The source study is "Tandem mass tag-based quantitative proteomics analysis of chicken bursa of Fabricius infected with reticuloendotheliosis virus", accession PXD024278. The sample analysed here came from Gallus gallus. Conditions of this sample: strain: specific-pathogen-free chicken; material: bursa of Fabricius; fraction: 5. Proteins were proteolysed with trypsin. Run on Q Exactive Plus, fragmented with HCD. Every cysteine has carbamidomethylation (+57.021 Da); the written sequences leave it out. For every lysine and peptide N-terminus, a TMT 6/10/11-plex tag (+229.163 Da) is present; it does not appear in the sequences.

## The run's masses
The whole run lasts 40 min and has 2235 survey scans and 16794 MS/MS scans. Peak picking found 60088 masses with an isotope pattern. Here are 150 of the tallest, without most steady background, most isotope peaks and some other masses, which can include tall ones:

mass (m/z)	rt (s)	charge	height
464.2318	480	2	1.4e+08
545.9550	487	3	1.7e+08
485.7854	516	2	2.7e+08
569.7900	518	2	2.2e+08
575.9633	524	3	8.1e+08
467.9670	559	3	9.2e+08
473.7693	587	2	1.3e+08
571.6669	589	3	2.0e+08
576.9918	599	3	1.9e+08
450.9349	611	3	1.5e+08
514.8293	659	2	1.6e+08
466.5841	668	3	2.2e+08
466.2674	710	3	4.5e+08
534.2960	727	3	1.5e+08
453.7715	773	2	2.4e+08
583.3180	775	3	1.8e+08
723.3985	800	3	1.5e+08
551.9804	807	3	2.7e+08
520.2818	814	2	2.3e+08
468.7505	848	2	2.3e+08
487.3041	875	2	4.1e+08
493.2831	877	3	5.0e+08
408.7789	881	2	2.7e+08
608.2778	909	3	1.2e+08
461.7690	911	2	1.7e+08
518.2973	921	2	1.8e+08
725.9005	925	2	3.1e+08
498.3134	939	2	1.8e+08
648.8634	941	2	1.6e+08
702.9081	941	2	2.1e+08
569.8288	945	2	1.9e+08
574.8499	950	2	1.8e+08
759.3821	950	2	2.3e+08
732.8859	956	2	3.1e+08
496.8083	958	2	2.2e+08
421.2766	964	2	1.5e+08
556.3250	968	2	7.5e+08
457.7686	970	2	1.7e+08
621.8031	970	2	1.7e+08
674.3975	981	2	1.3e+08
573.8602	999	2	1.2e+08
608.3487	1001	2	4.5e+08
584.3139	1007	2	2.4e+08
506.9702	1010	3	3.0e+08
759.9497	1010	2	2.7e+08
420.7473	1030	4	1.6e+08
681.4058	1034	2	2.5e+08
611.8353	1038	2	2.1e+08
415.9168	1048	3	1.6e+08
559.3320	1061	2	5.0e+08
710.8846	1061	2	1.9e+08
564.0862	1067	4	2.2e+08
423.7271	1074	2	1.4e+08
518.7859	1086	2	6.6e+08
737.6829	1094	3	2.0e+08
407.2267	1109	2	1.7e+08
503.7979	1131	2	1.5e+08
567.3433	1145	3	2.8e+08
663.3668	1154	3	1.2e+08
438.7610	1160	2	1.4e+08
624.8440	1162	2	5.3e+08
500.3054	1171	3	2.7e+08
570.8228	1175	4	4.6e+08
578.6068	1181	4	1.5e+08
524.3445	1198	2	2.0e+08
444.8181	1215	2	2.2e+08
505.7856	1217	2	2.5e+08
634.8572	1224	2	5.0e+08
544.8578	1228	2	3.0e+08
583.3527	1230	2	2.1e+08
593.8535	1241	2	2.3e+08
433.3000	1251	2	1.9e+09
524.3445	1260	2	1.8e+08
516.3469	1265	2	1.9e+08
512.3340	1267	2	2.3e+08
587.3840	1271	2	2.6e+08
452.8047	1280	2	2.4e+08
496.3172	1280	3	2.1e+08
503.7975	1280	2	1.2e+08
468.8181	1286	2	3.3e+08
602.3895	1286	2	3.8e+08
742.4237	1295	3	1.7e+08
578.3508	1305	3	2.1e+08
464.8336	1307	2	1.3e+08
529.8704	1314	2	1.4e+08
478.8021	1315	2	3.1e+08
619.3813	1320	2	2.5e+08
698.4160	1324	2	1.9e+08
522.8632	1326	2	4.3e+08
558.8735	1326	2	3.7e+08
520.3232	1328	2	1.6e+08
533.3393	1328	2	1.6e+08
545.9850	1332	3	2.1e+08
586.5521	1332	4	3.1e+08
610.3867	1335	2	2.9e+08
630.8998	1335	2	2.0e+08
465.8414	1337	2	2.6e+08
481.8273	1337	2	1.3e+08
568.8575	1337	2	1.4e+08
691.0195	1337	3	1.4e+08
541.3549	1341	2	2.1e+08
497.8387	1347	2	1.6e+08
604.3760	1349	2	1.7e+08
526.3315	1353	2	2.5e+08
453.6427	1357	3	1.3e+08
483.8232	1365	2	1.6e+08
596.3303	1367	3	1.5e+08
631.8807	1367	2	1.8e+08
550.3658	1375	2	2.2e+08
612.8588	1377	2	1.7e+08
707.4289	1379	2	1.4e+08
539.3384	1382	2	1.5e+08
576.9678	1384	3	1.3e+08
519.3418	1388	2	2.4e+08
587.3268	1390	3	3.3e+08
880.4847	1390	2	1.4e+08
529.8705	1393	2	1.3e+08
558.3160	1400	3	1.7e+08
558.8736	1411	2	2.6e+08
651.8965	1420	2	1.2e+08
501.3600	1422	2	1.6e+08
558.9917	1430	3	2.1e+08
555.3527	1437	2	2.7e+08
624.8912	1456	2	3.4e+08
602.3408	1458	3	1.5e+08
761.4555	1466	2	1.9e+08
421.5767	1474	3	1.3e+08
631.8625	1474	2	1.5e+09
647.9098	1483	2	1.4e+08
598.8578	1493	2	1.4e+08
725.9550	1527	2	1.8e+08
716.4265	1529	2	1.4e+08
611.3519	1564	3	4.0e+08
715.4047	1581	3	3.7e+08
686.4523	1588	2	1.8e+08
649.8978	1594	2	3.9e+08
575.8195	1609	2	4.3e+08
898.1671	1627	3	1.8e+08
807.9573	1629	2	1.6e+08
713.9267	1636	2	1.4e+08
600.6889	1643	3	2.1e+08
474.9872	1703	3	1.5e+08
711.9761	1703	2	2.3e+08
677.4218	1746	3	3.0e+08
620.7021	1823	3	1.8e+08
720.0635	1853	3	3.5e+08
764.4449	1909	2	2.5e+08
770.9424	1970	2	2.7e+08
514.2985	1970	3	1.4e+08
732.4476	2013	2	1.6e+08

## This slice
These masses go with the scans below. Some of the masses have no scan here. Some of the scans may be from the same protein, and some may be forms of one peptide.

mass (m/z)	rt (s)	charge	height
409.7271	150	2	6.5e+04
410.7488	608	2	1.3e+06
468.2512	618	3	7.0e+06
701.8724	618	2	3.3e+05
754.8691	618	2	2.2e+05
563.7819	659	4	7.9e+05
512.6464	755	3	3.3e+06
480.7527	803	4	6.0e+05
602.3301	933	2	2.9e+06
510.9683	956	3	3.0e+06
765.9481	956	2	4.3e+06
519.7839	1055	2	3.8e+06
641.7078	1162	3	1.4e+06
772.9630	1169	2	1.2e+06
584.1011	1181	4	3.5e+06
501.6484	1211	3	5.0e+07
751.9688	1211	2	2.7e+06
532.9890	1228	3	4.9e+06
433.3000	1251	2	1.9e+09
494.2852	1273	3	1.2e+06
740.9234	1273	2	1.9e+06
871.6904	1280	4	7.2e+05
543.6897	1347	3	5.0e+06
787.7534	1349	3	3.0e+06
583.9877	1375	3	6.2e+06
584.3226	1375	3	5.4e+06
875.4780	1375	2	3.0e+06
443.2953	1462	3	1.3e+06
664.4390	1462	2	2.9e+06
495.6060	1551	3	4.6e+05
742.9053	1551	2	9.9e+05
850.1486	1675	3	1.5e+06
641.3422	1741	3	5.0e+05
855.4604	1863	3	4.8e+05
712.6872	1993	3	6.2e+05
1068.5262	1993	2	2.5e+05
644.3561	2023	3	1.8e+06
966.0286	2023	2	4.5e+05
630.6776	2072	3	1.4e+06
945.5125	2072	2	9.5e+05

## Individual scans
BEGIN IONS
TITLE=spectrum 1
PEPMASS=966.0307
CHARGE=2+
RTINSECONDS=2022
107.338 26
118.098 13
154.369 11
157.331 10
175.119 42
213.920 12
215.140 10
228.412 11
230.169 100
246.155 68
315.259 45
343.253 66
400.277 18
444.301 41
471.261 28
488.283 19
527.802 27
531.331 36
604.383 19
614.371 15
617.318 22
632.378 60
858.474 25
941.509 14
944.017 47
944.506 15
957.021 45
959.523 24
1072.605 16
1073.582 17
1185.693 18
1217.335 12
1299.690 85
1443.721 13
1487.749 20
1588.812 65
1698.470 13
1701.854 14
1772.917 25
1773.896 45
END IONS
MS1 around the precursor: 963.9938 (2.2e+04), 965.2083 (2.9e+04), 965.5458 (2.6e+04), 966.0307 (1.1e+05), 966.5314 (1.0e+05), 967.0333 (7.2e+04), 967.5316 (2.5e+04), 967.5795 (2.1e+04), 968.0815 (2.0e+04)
Leading candidate: LTSTPETLLEEIEAR - confident
Source protein: UPF3 domain-containing protein (RCJMB04_32p8, Q5ZHV0)
Fragment annotation: 175.119 (y1+), 215.140 (int(TL)), 230.169 (intact tag), 246.155 (y2+), 315.259 (a1+), 343.253 (b1+), 444.301 (b2+), 471.261 (y4-NH3+), 488.283 (y4+), 531.331 (b3+), 604.383 (a4+), 614.371 (b4-H2O+), 617.318 (y5+), 632.378 (b4+), 858.474 (b6+), 941.509 (b7-H2O+), 957.021 (prec-H2O++), 959.523 (b7+), 1072.605 (b8+), 1073.582 (y9+), 1185.693 (b9+), 1299.690 (y11+), 1487.749 (y13+), 1588.812 (y14+)

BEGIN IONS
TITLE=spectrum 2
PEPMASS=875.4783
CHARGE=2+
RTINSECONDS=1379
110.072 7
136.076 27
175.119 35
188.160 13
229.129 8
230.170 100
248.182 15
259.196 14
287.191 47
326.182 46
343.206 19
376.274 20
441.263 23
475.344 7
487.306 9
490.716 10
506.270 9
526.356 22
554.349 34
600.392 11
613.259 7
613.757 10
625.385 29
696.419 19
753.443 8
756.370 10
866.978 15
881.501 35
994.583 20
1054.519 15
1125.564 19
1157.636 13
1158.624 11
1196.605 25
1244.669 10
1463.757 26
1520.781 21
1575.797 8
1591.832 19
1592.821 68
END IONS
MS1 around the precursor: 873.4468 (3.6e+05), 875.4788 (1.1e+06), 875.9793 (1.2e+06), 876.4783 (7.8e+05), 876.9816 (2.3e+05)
Leading candidate: GPGLAAGQLYSYPAR - confident
Source protein: Zinc finger protein ubi-d4 (REQ, P58268)
Fragment annotation: 136.076 (Y immonium), 175.119 (y1+), 229.129 (y2-NH3+), 230.170 (intact tag), 259.196 (a1+), 287.191 (b1+), 326.182 (y3-NH3+), 343.206 (y3+), 441.263 (b3+), 506.270 (y4+), 526.356 (a4+), 554.349 (b4+), 625.385 (b5+), 696.419 (b6+), 753.443 (b7+), 756.370 (y6+), 881.501 (b8+), 994.583 (b9+), 1054.519 (y9+), 1125.564 (y10+), 1157.636 (b10+), 1196.605 (y11+), 1244.669 (b11+), 1463.757 (y14+)

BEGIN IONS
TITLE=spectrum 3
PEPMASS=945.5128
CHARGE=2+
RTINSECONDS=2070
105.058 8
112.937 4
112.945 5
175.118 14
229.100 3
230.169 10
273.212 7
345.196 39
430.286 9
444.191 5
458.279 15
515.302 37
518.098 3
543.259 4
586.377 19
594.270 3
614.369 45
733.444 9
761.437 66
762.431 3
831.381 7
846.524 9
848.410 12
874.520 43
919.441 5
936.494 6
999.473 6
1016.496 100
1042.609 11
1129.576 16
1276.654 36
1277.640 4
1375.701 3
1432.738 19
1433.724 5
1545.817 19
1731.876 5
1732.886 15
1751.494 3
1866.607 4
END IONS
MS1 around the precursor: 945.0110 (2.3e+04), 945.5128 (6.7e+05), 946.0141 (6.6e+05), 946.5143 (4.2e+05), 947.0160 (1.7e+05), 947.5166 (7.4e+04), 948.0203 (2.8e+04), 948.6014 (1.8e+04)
Leading candidate: DLGVFIPAPMSQVMR - confident
Source protein: Eukaryotic translation initiation factor 4 gamma 2 (NAT1, Q5KTT9)
Fragment annotation: 175.118 (y1+), 229.100 (int(PM)), 230.169 (intact tag), 345.196 (b1+), 430.286 (a2+), 444.191 (int(PMSQ)), 458.279 (b2+), 515.302 (b3+), 543.259 (int(PMSQV)), 586.377 (a4+), 614.369 (b4+), 733.444 (a5+), 761.437 (b5+), 831.381 (y7-NH3+), 846.524 (a6+), 848.410 (y7+), 874.520 (b6+), 919.441 (y8+), 999.473 (y9-NH3+), 1016.496 (y9+), 1042.609 (b8+), 1129.576 (y10+), 1276.654 (y11+), 1432.738 (y13+), 1545.817 (y14+)

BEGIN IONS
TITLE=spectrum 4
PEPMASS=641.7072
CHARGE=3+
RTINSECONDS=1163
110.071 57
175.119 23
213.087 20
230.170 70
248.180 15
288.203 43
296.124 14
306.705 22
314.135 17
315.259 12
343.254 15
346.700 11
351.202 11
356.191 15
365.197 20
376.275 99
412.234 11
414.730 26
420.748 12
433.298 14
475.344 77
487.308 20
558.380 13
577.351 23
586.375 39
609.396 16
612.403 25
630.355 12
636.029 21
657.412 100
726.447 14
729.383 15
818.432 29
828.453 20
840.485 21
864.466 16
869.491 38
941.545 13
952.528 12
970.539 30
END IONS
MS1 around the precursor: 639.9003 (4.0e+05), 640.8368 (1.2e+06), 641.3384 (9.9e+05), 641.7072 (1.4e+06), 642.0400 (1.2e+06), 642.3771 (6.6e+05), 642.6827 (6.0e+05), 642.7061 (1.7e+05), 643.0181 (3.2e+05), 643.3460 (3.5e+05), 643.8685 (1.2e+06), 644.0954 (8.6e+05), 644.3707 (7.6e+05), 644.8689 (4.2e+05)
Leading candidate: IGSVAPDTINNHVK - confident
Source protein: Nuclear receptor-binding protein (RCJMB04_35j18, Q5ZHL8)
Fragment annotation: 110.071 (H immonium), 213.087 (int(PD)), 230.170 (intact tag), 296.124 (int(PDT-H2O)), 306.705 (y3++), 314.135 (int(PDT)), 315.259 (a1+), 343.254 (b1+), 376.275 (y1+), 412.234 (y5-NH3++), 420.748 (y5++), 475.344 (y2+), 487.308 (b3+), 558.380 (a4+), 586.375 (b4+), 612.403 (y3+), 636.029 (prec-NH3+++), 657.412 (b5+), 726.447 (y4+), 840.485 (y5+), 869.491 (b7+), 952.528 (b8-H2O+), 970.539 (b8+)

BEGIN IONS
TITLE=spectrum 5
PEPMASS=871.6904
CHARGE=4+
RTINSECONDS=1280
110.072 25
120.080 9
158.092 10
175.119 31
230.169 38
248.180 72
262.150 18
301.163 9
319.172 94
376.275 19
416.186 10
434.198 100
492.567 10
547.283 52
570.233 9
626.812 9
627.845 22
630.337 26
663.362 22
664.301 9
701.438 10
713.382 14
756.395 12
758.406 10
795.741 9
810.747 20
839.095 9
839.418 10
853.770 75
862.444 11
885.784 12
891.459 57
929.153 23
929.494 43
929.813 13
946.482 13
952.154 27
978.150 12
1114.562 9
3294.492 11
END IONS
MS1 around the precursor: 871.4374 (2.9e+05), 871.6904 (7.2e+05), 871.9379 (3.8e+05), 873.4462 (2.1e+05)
Leading candidate: no reliable match

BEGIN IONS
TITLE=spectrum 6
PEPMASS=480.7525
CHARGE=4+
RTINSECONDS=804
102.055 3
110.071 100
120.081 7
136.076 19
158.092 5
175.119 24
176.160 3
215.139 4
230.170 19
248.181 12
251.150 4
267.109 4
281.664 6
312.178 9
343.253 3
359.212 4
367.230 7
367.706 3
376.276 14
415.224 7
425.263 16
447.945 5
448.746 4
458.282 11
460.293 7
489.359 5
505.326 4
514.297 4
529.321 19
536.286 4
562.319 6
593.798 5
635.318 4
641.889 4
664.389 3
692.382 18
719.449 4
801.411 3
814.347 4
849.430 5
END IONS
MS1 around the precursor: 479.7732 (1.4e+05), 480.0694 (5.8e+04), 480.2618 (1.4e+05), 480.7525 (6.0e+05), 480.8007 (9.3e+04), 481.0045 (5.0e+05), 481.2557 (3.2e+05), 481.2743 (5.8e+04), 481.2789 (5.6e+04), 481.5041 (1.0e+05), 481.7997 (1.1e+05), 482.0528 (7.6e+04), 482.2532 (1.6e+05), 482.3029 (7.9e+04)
Leading candidate: EVAYHEIDTAHLHR - confident
Source protein: MUM1 like 1 (MUM1L1, F1NYK8)
Fragment annotation: 102.055 (E immonium), 110.071 (H immonium), 136.076 (Y immonium), 158.092 (y1-NH3+), 175.119 (y1+), 230.170 (intact tag), 251.150 (int(HL)), 267.109 (int(HE)), 281.664 (y4++), 312.178 (y2+), 359.212 (b1+), 367.706 (y6++), 415.224 (b5++), 425.263 (y3+), 458.282 (b2+), 529.321 (b3+), 536.286 (b7++), 562.319 (y4+), 593.798 (b8++), 635.318 (b9-H2O++), 664.389 (a4+), 692.382 (b4+), 849.430 (y7+)

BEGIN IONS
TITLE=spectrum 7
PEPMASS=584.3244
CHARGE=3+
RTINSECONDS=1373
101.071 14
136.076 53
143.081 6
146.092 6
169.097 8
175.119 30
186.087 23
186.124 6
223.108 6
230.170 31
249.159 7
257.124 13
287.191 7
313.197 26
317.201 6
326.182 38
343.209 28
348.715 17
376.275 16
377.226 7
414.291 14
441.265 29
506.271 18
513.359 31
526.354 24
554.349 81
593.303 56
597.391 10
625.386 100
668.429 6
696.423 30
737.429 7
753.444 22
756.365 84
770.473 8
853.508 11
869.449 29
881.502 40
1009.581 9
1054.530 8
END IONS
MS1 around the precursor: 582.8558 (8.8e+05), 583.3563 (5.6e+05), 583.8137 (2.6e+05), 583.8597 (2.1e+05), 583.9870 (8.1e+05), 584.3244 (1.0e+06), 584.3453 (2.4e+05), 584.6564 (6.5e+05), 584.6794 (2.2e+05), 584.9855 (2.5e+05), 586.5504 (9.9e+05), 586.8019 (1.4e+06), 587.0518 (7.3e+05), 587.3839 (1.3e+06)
Leading candidate: GPGLAAGQLYSYPAR via the M+1 peak - confident
Source protein: Zinc finger protein ubi-d4 (REQ, P58268)
Fragment annotation: 101.071 (Q immonium), 136.076 (Y immonium), 143.081 (int(AA)), 169.097 (int(PA)), 175.119 (y1+), 186.087 (int(GQ)), 230.170 (intact tag), 257.124 (int(AGQ)), 287.191 (b1+), 326.182 (y3-NH3+), 343.209 (y3+), 441.265 (b3+), 506.271 (y4+), 526.354 (a4+), 554.349 (b4+), 593.303 (y5+), 597.391 (a5+), 625.386 (b5+), 668.429 (a6+), 696.423 (b6+), 753.444 (b7+), 756.365 (y6+), 853.508 (a8+), 869.449 (y7+), 881.502 (b8+), 1054.530 (y9+)

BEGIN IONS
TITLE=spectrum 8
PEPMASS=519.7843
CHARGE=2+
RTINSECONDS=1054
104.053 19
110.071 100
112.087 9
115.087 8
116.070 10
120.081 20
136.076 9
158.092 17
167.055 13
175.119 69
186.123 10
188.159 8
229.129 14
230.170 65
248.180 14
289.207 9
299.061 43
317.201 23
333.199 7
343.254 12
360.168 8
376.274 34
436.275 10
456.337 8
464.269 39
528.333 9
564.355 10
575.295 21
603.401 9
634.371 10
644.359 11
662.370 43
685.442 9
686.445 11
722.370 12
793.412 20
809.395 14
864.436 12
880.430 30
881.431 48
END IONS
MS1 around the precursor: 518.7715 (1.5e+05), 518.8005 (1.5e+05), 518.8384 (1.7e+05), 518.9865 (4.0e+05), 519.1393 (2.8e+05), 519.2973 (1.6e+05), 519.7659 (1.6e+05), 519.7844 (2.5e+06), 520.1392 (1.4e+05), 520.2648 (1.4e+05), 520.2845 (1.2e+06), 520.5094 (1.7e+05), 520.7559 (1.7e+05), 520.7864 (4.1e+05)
Leading candidate: SFPTMAR - confident
Source protein: Vir like m6A methyltransferase associated (VIRMA, A0A1D5PLG6)
Fragment annotation: 104.053 (M immonium), 112.087 (R-NH3 immonium), 120.081 (F immonium), 158.092 (y1-NH3+), 175.119 (y1+), 229.129 (y2-NH3+), 230.170 (intact tag), 289.207 (a1+), 317.201 (b1+), 360.168 (y3-NH3+), 436.275 (a2+), 464.269 (b2+), 575.295 (y5+), 634.371 (a4+), 644.359 (b4-H2O+), 662.370 (b4+), 722.370 (y6+), 793.412 (b5+)

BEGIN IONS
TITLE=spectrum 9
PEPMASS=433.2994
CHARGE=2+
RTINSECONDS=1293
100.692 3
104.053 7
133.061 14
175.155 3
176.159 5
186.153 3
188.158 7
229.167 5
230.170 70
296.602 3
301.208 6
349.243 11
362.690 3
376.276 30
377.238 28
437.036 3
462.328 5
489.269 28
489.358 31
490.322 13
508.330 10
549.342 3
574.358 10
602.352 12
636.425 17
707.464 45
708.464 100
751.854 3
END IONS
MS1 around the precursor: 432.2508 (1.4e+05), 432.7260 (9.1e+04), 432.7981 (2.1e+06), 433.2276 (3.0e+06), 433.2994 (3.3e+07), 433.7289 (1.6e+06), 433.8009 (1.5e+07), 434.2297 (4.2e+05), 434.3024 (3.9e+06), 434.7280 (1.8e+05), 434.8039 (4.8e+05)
Leading candidate: unknown

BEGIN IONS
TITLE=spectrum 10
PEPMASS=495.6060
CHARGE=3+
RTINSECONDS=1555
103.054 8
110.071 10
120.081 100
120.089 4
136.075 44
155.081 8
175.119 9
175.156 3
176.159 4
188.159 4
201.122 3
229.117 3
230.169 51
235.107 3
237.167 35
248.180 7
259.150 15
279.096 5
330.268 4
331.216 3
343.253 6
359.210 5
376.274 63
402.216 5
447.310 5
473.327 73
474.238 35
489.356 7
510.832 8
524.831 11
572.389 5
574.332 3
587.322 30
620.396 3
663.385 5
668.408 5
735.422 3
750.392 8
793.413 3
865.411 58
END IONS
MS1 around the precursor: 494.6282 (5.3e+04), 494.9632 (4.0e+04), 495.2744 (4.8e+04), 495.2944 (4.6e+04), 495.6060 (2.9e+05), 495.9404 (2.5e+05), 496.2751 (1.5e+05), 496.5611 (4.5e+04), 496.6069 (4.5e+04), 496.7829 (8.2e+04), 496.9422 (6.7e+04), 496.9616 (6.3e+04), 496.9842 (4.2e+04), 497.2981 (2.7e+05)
Leading candidate: EDLYDFPK - confident
Source protein: Tight junction protein 2 (TJP2, A0A8V0YY64)
Fragment annotation: 120.081 (F immonium), 136.075 (Y immonium), 201.122 (int(DL-CO)), 229.117 (int(DL)), 230.169 (intact tag), 237.167 (y2++), 279.096 (int(YD)), 331.216 (a1+), 359.210 (b1+), 376.274 (y1+), 473.327 (y2+), 474.238 (b2+), 587.322 (b3+), 620.396 (y3+), 735.422 (y4+), 750.392 (b4+), 865.411 (b5+)

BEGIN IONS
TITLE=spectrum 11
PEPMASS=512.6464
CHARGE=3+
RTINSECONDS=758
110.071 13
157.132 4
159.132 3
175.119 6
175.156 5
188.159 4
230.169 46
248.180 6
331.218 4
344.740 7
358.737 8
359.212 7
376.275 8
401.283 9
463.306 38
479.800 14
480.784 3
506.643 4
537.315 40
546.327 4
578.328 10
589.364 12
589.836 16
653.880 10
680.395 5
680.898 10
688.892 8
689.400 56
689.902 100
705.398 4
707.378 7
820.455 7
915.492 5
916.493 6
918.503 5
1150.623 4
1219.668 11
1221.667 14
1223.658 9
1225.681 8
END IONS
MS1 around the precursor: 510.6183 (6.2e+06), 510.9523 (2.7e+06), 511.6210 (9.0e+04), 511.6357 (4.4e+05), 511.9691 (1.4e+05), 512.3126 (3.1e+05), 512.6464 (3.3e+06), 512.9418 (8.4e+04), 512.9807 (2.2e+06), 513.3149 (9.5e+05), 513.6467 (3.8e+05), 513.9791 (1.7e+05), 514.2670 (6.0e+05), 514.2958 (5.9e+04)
Leading candidate: EKIEDSK - confident
Source protein: Nuclear autoantigenic sperm protein (NASP, A0A8V1A0K5)
Fragment annotation: 230.169 (intact tag), 331.218 (a1+), 358.737 (b2++), 359.212 (b1+), 376.275 (y1+), 463.306 (y2+), 479.800 (b4++), 506.643 (prec-H2O+++), 537.315 (b5++), 578.328 (y3+), 589.364 (y6++), 707.378 (y4+), 820.455 (y5+)

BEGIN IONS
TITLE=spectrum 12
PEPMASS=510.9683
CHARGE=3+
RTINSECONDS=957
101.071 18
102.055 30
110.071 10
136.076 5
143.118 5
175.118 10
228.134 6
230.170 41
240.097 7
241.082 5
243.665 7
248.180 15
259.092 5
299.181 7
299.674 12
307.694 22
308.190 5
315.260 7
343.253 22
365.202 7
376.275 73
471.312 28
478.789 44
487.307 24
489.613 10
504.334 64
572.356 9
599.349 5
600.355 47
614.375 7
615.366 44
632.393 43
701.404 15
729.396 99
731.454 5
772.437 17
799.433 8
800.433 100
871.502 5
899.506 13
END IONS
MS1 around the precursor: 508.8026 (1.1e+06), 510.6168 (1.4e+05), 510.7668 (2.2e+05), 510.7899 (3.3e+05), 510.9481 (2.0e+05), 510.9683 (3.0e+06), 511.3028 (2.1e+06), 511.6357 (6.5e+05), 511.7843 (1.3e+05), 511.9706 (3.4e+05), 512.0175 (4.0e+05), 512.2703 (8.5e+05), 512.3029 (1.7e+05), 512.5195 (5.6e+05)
Leading candidate: LQEEAVQQK - confident
Source protein: Peter pan homolog (LOC107051197, A0A8V0X785)
Fragment annotation: 101.071 (Q immonium), 102.055 (E immonium), 228.134 (int(VQ)), 230.170 (intact tag), 241.082 (int(EE-H2O)), 259.092 (int(EE)), 308.190 (y3-NH3++), 315.260 (a1+), 343.253 (b1+), 376.275 (y1+), 471.312 (b2+), 487.307 (y2-NH3+), 504.334 (y2+), 572.356 (a3+), 600.355 (b3+), 615.366 (y3-NH3+), 632.393 (y3+), 701.404 (a4+), 729.396 (b4+), 731.454 (y4+), 772.437 (a5+), 800.433 (b5+), 871.502 (a6+), 899.506 (b6+)

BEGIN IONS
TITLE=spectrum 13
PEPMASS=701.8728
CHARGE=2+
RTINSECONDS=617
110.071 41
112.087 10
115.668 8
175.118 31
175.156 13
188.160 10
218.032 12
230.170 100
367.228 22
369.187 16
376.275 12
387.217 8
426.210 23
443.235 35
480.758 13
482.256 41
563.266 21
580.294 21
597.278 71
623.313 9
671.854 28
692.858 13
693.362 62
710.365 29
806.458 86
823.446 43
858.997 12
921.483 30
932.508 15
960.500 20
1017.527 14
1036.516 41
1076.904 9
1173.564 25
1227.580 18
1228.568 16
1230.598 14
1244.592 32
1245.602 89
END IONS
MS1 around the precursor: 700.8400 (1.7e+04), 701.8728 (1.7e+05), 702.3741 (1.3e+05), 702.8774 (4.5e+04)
Leading candidate: HDDLLHGPNR - confident
Source protein: DNA replication licensing factor MCM3 (MCM3, Q5ZMN2)
Fragment annotation: 110.071 (H immonium), 112.087 (R-NH3 immonium), 175.118 (y1+), 230.170 (intact tag), 367.228 (b1+), 369.187 (y3-NH3+), 426.210 (y4-NH3+), 443.235 (y4+), 480.758 (b6++), 482.256 (b2+), 563.266 (y5-NH3+), 580.294 (y5+), 597.278 (b3+), 692.858 (prec-H2O++), 693.362 (prec-NH3++), 710.365 (b4+), 806.458 (y7+), 823.446 (b5+), 921.483 (y8+), 932.508 (a6+), 960.500 (b6+), 1017.527 (b7+), 1036.516 (y9+)

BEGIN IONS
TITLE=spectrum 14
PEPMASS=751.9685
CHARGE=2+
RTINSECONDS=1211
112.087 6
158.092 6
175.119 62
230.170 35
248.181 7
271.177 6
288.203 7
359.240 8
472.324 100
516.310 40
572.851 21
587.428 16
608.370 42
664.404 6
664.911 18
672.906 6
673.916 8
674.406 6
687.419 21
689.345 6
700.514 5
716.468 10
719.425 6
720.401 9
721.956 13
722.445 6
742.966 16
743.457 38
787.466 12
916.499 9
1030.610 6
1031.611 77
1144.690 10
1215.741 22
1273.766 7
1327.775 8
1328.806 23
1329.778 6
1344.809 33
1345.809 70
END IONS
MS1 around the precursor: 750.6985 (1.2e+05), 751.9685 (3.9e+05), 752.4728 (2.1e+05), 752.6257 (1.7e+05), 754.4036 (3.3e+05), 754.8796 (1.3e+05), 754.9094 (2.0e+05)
Leading candidate: KELSDIALR - confident
Source protein: Fructose-bisphosphate aldolase (ALDOC, A0A8V1AIR0)
Fragment annotation: 112.087 (R-NH3 immonium), 158.092 (y1-NH3+), 175.119 (y1+), 230.170 (intact tag), 271.177 (y2-NH3+), 288.203 (y2+), 359.240 (y3+), 472.324 (y4+), 516.310 (b5++), 572.851 (b6++), 587.428 (b1+), 608.370 (b7++), 664.911 (b8++), 716.468 (b2+), 742.966 (prec-H2O++), 743.457 (prec-NH3++), 787.466 (y7+), 1031.611 (b5+), 1144.690 (b6+), 1215.741 (b7+), 1328.806 (b8+)

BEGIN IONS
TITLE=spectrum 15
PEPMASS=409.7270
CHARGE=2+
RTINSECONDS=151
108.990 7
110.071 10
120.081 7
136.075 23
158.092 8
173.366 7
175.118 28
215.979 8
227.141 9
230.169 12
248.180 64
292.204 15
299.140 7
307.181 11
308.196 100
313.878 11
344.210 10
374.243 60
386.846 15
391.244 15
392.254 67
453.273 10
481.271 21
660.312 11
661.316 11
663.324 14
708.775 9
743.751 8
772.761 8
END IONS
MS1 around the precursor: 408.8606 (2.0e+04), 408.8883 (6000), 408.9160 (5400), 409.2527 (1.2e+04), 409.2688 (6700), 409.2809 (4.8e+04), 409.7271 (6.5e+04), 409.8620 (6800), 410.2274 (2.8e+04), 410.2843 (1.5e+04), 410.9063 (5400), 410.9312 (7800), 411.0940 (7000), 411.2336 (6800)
Leading candidate: not identified

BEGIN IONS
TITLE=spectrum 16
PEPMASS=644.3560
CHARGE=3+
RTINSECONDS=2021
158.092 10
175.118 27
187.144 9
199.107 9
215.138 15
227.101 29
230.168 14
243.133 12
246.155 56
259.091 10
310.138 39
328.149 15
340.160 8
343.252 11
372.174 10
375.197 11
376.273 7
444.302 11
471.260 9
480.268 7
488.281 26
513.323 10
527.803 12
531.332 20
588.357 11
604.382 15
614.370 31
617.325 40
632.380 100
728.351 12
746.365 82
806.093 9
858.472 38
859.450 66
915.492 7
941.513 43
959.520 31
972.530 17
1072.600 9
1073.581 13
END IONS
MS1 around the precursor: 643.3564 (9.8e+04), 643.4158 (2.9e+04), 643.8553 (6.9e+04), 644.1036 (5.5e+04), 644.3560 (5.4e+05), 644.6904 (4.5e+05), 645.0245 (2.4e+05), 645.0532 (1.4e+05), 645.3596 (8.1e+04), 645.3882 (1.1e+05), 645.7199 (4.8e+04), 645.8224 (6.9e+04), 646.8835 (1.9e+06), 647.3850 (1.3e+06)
Same neutral mass as scan 1, at another charge and at about the same time. Recurring here: scan 1's b6+, b7+, b8+, y1+, y2+, y4+, y5+ and y9+.
Leading candidate: LTSTPETLLEEIEAR - confident
Source protein: UPF3 domain-containing protein (RCJMB04_32p8, Q5ZHV0)
Fragment annotation: 158.092 (y1-NH3+), 175.118 (y1+), 187.144 (int(TL-CO)), 199.107 (int(TP)), 215.138 (int(TL)), 227.101 (int(PE)), 230.168 (intact tag), 243.133 (int(LE)), 246.155 (y2+), 259.091 (int(EE)), 310.138 (int(TPE-H2O)), 328.149 (int(TPE)), 343.252 (b1+), 372.174 (int(LEE)), 375.197 (y3+), 444.302 (b2+), 471.260 (y4-NH3+), 488.281 (y4+), 513.323 (b3-H2O+), 531.332 (b3+), 604.382 (a4+), 614.370 (b4-H2O+), 617.325 (y5+), 632.380 (b4+), 728.351 (y6-H2O+), 746.365 (y6+), 858.472 (b6+), 859.450 (y7+), 941.513 (b7-H2O+), 959.520 (b7+), 972.530 (y8+), 1072.600 (b8+), 1073.581 (y9+)

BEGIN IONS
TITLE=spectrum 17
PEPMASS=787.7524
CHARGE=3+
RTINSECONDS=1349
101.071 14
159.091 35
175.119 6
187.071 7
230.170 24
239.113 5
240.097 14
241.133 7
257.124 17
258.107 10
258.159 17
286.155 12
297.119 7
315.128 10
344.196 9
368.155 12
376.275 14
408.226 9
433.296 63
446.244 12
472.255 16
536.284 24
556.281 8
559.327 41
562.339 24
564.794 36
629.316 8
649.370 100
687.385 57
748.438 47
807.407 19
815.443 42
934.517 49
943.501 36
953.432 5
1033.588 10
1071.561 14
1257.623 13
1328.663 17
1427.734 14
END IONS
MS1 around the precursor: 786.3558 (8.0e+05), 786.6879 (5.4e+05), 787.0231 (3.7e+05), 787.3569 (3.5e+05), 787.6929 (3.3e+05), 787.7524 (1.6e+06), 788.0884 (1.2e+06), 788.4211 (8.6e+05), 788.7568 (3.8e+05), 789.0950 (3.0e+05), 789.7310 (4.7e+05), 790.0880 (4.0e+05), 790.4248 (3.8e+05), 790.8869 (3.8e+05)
Leading candidate: DTIQQQQGEAVWVSEGK - confident
Source protein: Tight junction protein 2 (TJP2, A0A8V0YY64)
Fragment annotation: 101.071 (Q immonium), 159.091 (W immonium), 187.071 (int(GE)), 230.170 (intact tag), 240.097 (int(GEA-H2O)), 257.124 (int(QQ)), 258.107 (int(GEA)), 258.159 (int(VW-CO)), 286.155 (int(VW)), 297.119 (int(QGE-H2O)), 315.128 (int(QGE)), 376.275 (y1+), 433.296 (y2+), 446.244 (b2+), 472.255 (int(VWVS)), 559.327 (b3+), 562.339 (y3+), 649.370 (y4+), 687.385 (b4+), 748.438 (y5+), 815.443 (b5+), 934.517 (y6+), 943.501 (b6+), 1033.588 (y7+), 1071.561 (b7+), 1257.623 (b9+), 1328.663 (b10+), 1427.734 (b11+)

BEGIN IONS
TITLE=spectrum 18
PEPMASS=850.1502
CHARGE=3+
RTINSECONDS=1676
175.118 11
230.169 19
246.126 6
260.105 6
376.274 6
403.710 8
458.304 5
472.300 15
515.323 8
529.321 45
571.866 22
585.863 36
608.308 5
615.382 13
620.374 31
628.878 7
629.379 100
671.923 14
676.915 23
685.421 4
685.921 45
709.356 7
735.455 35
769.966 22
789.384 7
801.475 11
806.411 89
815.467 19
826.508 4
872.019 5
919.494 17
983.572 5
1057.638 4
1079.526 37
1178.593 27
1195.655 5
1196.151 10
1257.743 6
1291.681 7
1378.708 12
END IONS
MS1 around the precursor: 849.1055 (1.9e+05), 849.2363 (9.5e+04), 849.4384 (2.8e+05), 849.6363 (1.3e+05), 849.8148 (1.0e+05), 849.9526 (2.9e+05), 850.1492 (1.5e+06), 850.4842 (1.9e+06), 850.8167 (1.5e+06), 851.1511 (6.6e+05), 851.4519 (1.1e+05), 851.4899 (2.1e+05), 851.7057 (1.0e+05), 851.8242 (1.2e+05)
Leading candidate: VKQENLSIVCIPTSFQAR - confident
Source protein: Ribose-5-phosphate isomerase (RPIA, A0A8V0YXX3)
Fragment annotation: 175.118 (y1+), 230.169 (intact tag), 260.105 (int(VC)), 403.710 (y7++), 472.300 (b4++), 529.321 (b5++), 585.863 (b6++), 608.308 (y5+), 620.374 (b7-H2O++), 629.379 (b7++), 676.915 (b8-H2O++), 685.921 (b8++), 709.356 (y6+), 735.455 (b9++), 789.384 (y7-NH3+), 806.411 (y7+), 815.467 (b10++), 872.019 (b11++), 919.494 (y8+), 1057.638 (b5+), 1079.526 (y9+), 1178.593 (y10+), 1257.743 (b7+), 1291.681 (y11+), 1378.708 (y12+)

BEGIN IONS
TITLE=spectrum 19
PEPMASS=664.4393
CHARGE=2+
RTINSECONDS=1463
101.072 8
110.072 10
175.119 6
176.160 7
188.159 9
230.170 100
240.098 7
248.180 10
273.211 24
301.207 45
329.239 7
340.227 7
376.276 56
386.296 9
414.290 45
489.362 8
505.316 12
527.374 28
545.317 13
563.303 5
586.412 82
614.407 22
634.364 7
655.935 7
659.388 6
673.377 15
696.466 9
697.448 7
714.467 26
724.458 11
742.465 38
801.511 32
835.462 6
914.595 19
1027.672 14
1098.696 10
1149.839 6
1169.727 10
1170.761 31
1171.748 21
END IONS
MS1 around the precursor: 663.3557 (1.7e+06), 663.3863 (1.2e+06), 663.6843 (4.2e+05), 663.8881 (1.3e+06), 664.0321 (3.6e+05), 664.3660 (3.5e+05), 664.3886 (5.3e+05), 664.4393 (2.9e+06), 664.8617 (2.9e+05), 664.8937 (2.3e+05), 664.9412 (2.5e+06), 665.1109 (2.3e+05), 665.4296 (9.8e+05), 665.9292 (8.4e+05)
Leading candidate: AILSQPLK - confident
Source protein: SEC24 homolog D, COPII coat complex component (SEC24D, A0A8V0XSA6)
Fragment annotation: 101.072 (Q immonium), 230.170 (intact tag), 273.211 (a1+), 301.207 (b1+), 376.276 (y1+), 386.296 (a2+), 414.290 (b2+), 489.362 (y2+), 527.374 (b3+), 586.412 (y3+), 614.407 (b4+), 697.448 (y4-NH3+), 714.467 (y4+), 724.458 (b5-H2O+), 742.465 (b5+), 914.595 (y6+), 1027.672 (y7+)

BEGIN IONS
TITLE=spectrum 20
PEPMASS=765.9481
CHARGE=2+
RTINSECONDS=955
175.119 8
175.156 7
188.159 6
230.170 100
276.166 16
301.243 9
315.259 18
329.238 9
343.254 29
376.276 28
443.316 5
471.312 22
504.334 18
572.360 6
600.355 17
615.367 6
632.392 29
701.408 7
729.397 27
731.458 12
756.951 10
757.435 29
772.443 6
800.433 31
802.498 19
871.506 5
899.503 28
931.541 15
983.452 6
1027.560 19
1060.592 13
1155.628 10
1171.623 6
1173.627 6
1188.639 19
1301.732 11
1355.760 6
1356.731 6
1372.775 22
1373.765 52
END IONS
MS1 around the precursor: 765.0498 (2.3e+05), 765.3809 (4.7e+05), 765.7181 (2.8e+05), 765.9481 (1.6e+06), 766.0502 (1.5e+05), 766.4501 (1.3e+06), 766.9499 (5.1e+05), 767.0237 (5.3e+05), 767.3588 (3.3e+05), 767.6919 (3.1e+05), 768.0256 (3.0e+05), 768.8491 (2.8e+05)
Same neutral mass as scan 12, at another charge and at about the same time. The peaks in common include scan 12's b3+, b4+, b5+, b6+, y1+, y2+, y3+ and y4+.
Leading candidate: LQEEAVQQK - confident
Source protein: Peter pan homolog (LOC107051197, A0A8V0X785)
Fragment annotation: 230.170 (intact tag), 315.259 (a1+), 343.254 (b1+), 376.276 (y1+), 443.316 (a2+), 471.312 (b2+), 504.334 (y2+), 572.360 (a3+), 600.355 (b3+), 615.367 (y3-NH3+), 632.392 (y3+), 729.397 (b4+), 731.458 (y4+), 757.435 (prec-NH3++), 772.443 (a5+), 800.433 (b5+), 802.498 (y5+), 871.506 (a6+), 899.503 (b6+), 931.541 (y6+), 1027.560 (b7+), 1060.592 (y7+), 1155.628 (b8+), 1171.623 (y8-NH3+), 1188.639 (y8+)

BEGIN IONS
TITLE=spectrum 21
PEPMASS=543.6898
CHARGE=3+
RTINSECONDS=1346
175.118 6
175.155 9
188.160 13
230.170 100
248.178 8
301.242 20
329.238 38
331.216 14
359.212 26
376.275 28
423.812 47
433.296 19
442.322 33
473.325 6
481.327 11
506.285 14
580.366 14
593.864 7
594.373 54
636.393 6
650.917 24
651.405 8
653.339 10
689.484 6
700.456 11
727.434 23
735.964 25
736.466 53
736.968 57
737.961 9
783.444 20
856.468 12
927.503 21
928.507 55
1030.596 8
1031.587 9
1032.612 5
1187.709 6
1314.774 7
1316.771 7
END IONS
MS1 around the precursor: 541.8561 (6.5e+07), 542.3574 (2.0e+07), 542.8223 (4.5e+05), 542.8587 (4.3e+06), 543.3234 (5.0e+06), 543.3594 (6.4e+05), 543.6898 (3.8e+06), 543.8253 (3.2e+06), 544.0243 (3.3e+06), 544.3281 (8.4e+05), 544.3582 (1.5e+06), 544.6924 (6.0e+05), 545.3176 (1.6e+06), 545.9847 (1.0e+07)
Leading candidate: VLPEDLKK - confident
Source protein: Surfeit 6 (SURF6, A0A8V1AHT4)
Fragment annotation: 230.170 (intact tag), 301.242 (a1+), 329.238 (b1+), 376.275 (y1+), 423.812 (y3++), 442.322 (b2+), 481.327 (y4++), 594.373 (y6++), 650.917 (y7++), 783.444 (b5+)

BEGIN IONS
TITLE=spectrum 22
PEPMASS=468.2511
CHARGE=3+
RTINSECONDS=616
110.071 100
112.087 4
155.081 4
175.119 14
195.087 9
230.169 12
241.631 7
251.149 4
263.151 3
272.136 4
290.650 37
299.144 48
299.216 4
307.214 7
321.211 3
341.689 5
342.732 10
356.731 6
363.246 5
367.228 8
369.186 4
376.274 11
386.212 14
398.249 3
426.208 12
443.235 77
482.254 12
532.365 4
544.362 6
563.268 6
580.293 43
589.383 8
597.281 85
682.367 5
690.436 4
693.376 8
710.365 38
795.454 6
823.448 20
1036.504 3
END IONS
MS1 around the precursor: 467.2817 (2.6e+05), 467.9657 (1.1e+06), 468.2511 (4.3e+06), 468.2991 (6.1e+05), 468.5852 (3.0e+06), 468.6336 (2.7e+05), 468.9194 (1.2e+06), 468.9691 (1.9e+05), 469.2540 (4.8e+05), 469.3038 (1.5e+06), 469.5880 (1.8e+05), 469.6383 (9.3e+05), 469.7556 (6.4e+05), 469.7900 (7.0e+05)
The same neutral mass as scan 13, in a different charge state and at about the same time. Shared peaks include that scan's b2+, b3+, b4+, b5+, y1+, y4+, y5+ and y9+.
Leading candidate: HDDLLHGPNR - confident
Source protein: DNA replication licensing factor MCM3 (MCM3, Q5ZMN2)
Fragment annotation: 110.071 (H immonium), 112.087 (R-NH3 immonium), 155.081 (int(GP)), 175.119 (y1+), 195.087 (int(HG)), 230.169 (intact tag), 241.631 (b2++), 251.149 (int(LH)), 272.136 (y2-NH3+), 290.650 (y5++), 299.144 (b3++), 367.228 (b1+), 369.186 (y3-NH3+), 386.212 (y3+), 426.208 (y4-NH3+), 443.235 (y4+), 482.254 (b2+), 563.268 (y5-NH3+), 580.293 (y5+), 597.281 (b3+), 682.367 (a4+), 693.376 (y6+), 710.365 (b4+), 795.454 (a5+), 823.448 (b5+), 1036.504 (y9+)

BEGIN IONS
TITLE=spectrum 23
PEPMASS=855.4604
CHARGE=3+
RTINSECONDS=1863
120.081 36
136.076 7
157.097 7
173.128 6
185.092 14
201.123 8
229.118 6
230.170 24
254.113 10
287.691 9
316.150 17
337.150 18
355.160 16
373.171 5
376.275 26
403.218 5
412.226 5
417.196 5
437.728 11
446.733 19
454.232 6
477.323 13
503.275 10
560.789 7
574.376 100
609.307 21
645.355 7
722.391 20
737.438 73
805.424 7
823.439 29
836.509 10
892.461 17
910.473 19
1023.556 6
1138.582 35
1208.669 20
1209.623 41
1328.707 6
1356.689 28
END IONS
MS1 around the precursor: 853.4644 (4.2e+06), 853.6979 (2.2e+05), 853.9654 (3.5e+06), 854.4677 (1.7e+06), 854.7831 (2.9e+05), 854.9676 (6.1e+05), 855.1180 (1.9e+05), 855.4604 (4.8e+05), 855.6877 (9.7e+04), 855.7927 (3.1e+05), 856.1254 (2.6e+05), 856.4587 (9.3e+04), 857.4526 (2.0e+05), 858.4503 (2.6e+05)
Leading candidate: YTDLTSLDAFPSSTVYPTK - probable
Source protein: DNA replication licensing factor MCM3 (MCM3, Q5ZMN2)
Fragment annotation: 120.081 (F immonium), 136.076 (Y immonium), 157.097 (int(PS-CO)), 173.128 (int(SL-CO)), 185.092 (int(PS)), 201.123 (int(SL)), 229.118 (int(DL)), 230.170 (intact tag), 287.691 (y3++), 316.150 (int(SLD)), 373.171 (int(PSST)), 376.275 (y1+), 417.196 (int(DLTS)), 477.323 (y2+), 574.376 (y3+), 609.307 (b3+), 722.391 (b4+), 737.438 (y4+), 805.424 (b5-H2O+), 823.439 (b5+), 836.509 (y5+), 892.461 (b6-H2O+), 910.473 (b6+), 1023.556 (b7+), 1138.582 (b8+), 1208.669 (y9+), 1209.623 (b9+), 1356.689 (b10+)

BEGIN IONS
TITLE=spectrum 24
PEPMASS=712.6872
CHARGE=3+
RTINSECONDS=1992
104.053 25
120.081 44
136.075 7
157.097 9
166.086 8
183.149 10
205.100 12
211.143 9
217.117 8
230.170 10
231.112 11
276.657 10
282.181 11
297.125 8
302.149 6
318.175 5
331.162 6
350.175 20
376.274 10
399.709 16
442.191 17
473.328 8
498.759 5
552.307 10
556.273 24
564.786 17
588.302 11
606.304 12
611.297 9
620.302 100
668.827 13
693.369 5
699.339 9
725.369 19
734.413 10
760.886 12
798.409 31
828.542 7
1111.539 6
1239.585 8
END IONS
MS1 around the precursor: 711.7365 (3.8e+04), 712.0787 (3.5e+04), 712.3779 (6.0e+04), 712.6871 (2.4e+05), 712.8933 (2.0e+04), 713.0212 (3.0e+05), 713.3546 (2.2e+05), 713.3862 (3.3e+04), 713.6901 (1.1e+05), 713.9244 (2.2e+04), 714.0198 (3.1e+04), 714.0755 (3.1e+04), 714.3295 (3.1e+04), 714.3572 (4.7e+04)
Leading candidate: GAGHM(+15.99)VPTDQPLAAFTMF - confident
Source protein: Lysosomal protective protein (CTSA, A0A8V0YMN1)
Fragment annotation: 104.053 (M immonium), 120.081 (F immonium), 166.086 (y1+), 183.149 (int(PL-CO)), 211.143 (int(PL)), 230.170 (intact tag), 276.657 (b4++), 282.181 (int(PLA)), 297.125 (y2+), 350.175 (b5++), 399.709 (b6++), 442.191 (int(PTDQ)), 498.759 (b8++), 552.307 (b4+), 556.273 (b9++), 611.297 (b10-H2O++), 620.302 (b10++), 668.827 (b11++), 699.339 (b5+), 725.369 (b12++), 734.413 (b6-CH4SO+), 760.886 (b13++), 798.409 (b6+), 1111.539 (b9+), 1239.585 (b10+)

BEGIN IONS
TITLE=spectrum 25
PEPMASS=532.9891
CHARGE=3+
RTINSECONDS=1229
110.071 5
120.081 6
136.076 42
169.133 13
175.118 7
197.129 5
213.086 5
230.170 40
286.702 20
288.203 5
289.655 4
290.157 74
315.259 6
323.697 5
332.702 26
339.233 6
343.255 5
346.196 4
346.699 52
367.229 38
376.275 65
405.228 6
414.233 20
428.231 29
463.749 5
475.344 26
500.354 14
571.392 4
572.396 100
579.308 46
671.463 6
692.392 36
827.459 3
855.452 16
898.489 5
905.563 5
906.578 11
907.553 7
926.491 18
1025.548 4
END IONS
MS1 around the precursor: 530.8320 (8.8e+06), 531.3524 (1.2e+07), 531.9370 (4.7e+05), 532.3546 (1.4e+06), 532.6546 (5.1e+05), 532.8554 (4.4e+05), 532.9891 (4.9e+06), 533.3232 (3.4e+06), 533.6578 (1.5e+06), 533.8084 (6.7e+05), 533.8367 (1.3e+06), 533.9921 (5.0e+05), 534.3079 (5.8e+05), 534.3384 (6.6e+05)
Leading candidate: HPDIYAVPVK - confident
Source protein: Tight junction protein 2 (TJP2, A0A8V0YY64)
Fragment annotation: 110.071 (H immonium), 136.076 (Y immonium), 169.133 (int(VP-CO)), 197.129 (int(VP)), 213.086 (int(PD)), 230.170 (intact tag), 286.702 (y3++), 290.157 (b3++), 339.233 (a1+), 346.699 (b4++), 367.229 (b1+), 376.275 (y1+), 428.231 (b5++), 463.749 (b6++), 475.344 (y2+), 572.396 (y3+), 579.308 (b3+), 671.463 (y4+), 692.392 (b4+), 827.459 (a5+), 855.452 (b5+), 905.563 (y6+), 926.491 (b6+)

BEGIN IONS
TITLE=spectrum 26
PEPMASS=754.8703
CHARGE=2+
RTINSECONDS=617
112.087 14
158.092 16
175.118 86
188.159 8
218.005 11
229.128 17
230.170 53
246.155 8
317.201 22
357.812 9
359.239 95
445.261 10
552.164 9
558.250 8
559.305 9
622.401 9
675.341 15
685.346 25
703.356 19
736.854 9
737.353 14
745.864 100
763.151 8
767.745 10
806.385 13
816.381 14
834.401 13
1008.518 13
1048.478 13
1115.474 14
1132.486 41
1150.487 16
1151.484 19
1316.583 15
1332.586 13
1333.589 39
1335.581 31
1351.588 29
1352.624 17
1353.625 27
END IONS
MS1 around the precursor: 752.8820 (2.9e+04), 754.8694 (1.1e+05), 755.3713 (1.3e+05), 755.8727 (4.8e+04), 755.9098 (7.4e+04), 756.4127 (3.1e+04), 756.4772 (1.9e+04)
Leading candidate: SQNQM(+15.99)NSDIAR - probable
Source protein: DNA replication licensing factor MCM3 (MCM3, Q5ZMN2)
Fragment annotation: 112.087 (R-NH3 immonium), 158.092 (y1-NH3+), 175.118 (y1+), 229.128 (y2-NH3+), 230.170 (intact tag), 246.155 (y2+), 317.201 (b1+), 359.239 (y3+), 445.261 (b2+), 559.305 (b3+), 675.341 (y6+), 745.864 (prec-H2O++), 816.381 (b5-H2O+), 834.401 (b5+), 1132.486 (b8-H2O+), 1150.487 (b8+), 1151.484 (b8+ isotope)

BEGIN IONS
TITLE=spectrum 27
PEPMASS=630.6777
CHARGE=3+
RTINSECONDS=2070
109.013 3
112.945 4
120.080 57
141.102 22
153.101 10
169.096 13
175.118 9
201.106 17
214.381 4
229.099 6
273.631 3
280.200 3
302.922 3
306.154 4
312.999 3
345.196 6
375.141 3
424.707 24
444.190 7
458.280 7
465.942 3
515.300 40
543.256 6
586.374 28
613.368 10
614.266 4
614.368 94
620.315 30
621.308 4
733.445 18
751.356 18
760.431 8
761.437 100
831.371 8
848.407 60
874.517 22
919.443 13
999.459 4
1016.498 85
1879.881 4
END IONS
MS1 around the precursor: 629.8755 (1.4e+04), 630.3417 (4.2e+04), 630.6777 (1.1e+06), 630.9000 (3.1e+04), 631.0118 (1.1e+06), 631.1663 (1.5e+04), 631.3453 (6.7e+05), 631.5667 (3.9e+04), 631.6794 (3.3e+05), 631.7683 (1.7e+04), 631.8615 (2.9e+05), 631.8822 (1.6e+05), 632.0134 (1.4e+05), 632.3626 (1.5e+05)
Same neutral mass as scan 3, in a different charge state and at about the same time. The peaks in common include that scan's b3+, b4+, b5+, b6+, y1+, y7+, y8+ and y9+.
Leading candidate: DLGVFIPAPMSQVMR - confident
Source protein: Eukaryotic translation initiation factor 4 gamma 2 (NAT1, Q5KTT9)
Fragment annotation: 120.080 (F immonium), 141.102 (int(PA-CO)), 169.096 (int(PA)), 175.118 (y1+), 201.106 (int(PM-CO)), 229.099 (int(PM)), 306.154 (y2+), 345.196 (b1+), 424.707 (y7++), 444.190 (int(PMSQ)), 458.280 (b2+), 515.300 (b3+), 543.256 (int(PMSQV)), 586.374 (a4+), 614.368 (b4+), 620.315 (y5+), 733.445 (a5+), 751.356 (y6+), 761.437 (b5+), 848.407 (y7+), 874.517 (b6+), 919.443 (y8+), 1016.498 (y9+)

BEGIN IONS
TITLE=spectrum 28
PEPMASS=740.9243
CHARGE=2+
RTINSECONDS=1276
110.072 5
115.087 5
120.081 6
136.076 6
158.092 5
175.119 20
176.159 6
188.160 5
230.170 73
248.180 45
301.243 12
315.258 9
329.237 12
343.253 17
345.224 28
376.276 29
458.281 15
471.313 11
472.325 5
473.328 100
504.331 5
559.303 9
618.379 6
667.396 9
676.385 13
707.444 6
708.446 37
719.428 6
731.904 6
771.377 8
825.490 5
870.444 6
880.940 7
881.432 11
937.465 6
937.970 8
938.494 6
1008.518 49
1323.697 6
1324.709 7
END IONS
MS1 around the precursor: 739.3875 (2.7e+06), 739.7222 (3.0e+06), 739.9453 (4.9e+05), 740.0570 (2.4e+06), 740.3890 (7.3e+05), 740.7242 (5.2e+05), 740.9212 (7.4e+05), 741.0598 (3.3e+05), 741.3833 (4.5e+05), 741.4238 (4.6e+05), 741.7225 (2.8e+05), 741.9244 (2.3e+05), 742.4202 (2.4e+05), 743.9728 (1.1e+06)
Leading candidate: LQFTSSDPK - confident
Source protein: Thiosulfate sulfurtransferase like domain containing 1 (TSTD1, A0A8V0XU65)
Fragment annotation: 120.081 (F immonium), 230.170 (intact tag), 315.258 (a1+), 343.253 (b1+), 376.276 (y1+), 471.313 (b2+), 473.328 (y2+), 618.379 (b3+), 719.428 (b4+), 1008.518 (b7+)

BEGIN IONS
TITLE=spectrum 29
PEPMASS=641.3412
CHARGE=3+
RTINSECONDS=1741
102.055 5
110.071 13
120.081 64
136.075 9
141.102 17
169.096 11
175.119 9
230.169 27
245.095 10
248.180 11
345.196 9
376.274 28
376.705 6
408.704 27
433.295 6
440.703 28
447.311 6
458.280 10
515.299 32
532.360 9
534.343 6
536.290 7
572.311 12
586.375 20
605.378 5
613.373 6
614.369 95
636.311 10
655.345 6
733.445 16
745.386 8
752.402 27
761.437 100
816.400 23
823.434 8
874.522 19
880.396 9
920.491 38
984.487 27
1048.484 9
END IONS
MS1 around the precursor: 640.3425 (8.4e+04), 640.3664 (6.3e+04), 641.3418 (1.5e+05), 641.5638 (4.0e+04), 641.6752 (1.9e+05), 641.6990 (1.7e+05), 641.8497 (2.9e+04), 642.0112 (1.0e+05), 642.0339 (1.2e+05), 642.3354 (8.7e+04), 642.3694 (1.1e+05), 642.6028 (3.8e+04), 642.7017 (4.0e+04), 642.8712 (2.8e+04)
Compared with scan 27, this peptide measures about 31.99 Da heavier. Shared peaks include scan 27's b1+, b2+, b3+, b4+, b5+, b6+ and y1+. Moved by the same mass, divided by the ion's charge: scan 27's y7+ to 880.396, y7++ to 440.703, y9+ to 1048.484.
Leading candidate: DLGVFIPAPM(+15.99)SQVM(+15.99)R - confident
Source protein: Eukaryotic translation initiation factor 4 gamma 2 (NAT1, Q5KTT9)
Fragment annotation: 120.081 (F immonium), 141.102 (int(PA-CO)), 169.096 (int(PA)), 175.119 (y1+), 230.169 (intact tag), 245.095 (int(PM(+15.99))), 345.196 (b1+), 408.704 (y7-CH4SO++), 440.703 (y7++), 458.280 (b2+), 515.299 (b3+), 572.311 (y5-CH4SO+), 586.375 (a4+), 614.369 (b4+), 636.311 (y5+), 733.445 (a5+), 761.437 (b5+), 816.400 (y7-CH4SO+), 874.522 (b6+), 880.396 (y7+), 984.487 (y9-CH4SO+), 1048.484 (y9+)

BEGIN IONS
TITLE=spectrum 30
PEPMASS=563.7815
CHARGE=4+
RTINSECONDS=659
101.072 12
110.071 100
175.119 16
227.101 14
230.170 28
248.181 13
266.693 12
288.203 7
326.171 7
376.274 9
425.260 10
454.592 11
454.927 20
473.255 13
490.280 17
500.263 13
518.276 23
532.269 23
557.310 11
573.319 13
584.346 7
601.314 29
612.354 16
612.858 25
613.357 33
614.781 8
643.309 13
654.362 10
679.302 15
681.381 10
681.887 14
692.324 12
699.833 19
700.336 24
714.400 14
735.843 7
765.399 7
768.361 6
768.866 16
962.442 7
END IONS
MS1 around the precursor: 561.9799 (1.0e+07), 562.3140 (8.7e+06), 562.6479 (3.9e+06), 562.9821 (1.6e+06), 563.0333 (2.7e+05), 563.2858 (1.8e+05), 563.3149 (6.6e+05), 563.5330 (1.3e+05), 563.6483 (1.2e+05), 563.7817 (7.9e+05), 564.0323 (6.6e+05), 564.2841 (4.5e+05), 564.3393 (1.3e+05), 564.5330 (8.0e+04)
Leading candidate: ENQIHNSEN(+0.98)FCDRK via the M+2 peak - unlikely; alternatively ENQIHN(+0.98)SENFCDRK via the M+2 peak - unlikely
Source protein: Tudor domain-containing protein 3 (TDRD3, Q5ZMS6), if the peptide is right
Fragment annotation (best match): 101.072 (Q immonium), 110.071 (H immonium), 230.170 (intact tag), 266.693 (y2++), 376.274 (y1+), 473.255 (b2+), 573.319 (a3+), 601.314 (b3+), 643.309 (y8++), 700.336 (y9++), 714.400 (b4+), 768.866 (y10++)

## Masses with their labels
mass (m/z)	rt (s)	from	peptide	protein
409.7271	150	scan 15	unknown	-
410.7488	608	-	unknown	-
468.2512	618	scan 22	HDDLLHGPNR	MCM3
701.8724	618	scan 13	HDDLLHGPNR	MCM3
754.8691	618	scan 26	SQNQM(+15.99)NSDIAR	MCM3
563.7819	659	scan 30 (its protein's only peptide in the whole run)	ENQIHNSEN(+0.98)FCDRK via the M+2 peak (only a guess)	TDRD3, if the peptide is right (rests on one peptide)
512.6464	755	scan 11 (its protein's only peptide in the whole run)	EKIEDSK	NASP (rests on one peptide)
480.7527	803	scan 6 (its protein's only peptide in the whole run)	EVAYHEIDTAHLHR	MUM1L1 (rests on one peptide)
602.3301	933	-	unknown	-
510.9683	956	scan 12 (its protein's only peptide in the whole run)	LQEEAVQQK	Peter pan homolog (A0A8V0X785) (rests on one peptide)
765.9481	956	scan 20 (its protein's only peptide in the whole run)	LQEEAVQQK	Peter pan homolog (A0A8V0X785) (rests on one peptide)
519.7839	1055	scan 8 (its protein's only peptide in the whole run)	SFPTMAR	VIRMA (rests on one peptide)
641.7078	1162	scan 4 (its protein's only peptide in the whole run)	IGSVAPDTINNHVK	Nuclear receptor-binding protein (Q5ZHL8) (rests on one peptide)
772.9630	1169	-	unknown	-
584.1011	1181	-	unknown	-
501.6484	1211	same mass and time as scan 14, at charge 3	KELSDIALR	ALDOC
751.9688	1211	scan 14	KELSDIALR	ALDOC
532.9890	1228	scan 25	HPDIYAVPVK	TJP2
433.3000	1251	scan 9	unknown	-
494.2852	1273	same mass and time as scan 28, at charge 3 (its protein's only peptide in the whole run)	LQFTSSDPK	TSTD1 (rests on one peptide)
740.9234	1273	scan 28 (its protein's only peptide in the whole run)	LQFTSSDPK	TSTD1 (rests on one peptide)
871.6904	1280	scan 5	unknown	-
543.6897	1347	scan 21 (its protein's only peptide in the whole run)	VLPEDLKK	SURF6 (rests on one peptide)
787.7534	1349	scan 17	DTIQQQQGEAVWVSEGK	TJP2
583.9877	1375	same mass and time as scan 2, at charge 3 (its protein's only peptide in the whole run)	GPGLAAGQLYSYPAR	REQ (rests on one peptide)
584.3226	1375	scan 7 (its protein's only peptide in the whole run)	GPGLAAGQLYSYPAR via the M+1 peak	REQ (rests on one peptide)
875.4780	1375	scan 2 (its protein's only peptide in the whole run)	GPGLAAGQLYSYPAR	REQ (rests on one peptide)
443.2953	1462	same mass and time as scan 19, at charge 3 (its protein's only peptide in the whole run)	AILSQPLK	SEC24D (rests on one peptide)
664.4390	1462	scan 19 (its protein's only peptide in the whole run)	AILSQPLK	SEC24D (rests on one peptide)
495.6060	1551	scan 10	EDLYDFPK	TJP2
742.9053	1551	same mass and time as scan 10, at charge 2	EDLYDFPK	TJP2
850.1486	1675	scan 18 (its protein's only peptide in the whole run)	VKQENLSIVCIPTSFQAR	RPIA (rests on one peptide)
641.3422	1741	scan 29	DLGVFIPAPM(+15.99)SQVM(+15.99)R	NAT1
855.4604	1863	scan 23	YTDLTSLDAFPSSTVYPTK	MCM3
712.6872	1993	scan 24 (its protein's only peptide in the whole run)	GAGHM(+15.99)VPTDQPLAAFTMF	CTSA (rests on one peptide)
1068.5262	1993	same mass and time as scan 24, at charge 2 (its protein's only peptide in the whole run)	GAGHM(+15.99)VPTDQPLAAFTMF	CTSA (rests on one peptide)
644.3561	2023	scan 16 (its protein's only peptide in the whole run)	LTSTPETLLEEIEAR	UPF3 domain-containing protein (Q5ZHV0) (rests on one peptide)
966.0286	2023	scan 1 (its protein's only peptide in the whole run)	LTSTPETLLEEIEAR	UPF3 domain-containing protein (Q5ZHV0) (rests on one peptide)
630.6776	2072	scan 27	DLGVFIPAPMSQVMR	NAT1
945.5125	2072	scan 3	DLGVFIPAPMSQVMR	NAT1

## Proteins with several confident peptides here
- Scans 10, 17 and 25: 3 peptides of Tight junction protein 2 (TJP2, A0A8V0YY64). These scans cover residues 923-939, 1054-1061 and 1167-1176 of its 1244 residues.
- Scans 13, 22, 23 and 26: 3 peptides of DNA replication licensing factor MCM3 (MCM3, Q5ZMN2). These scans cover residues 160-178, 549-558 and 600-610 of its 812 residues.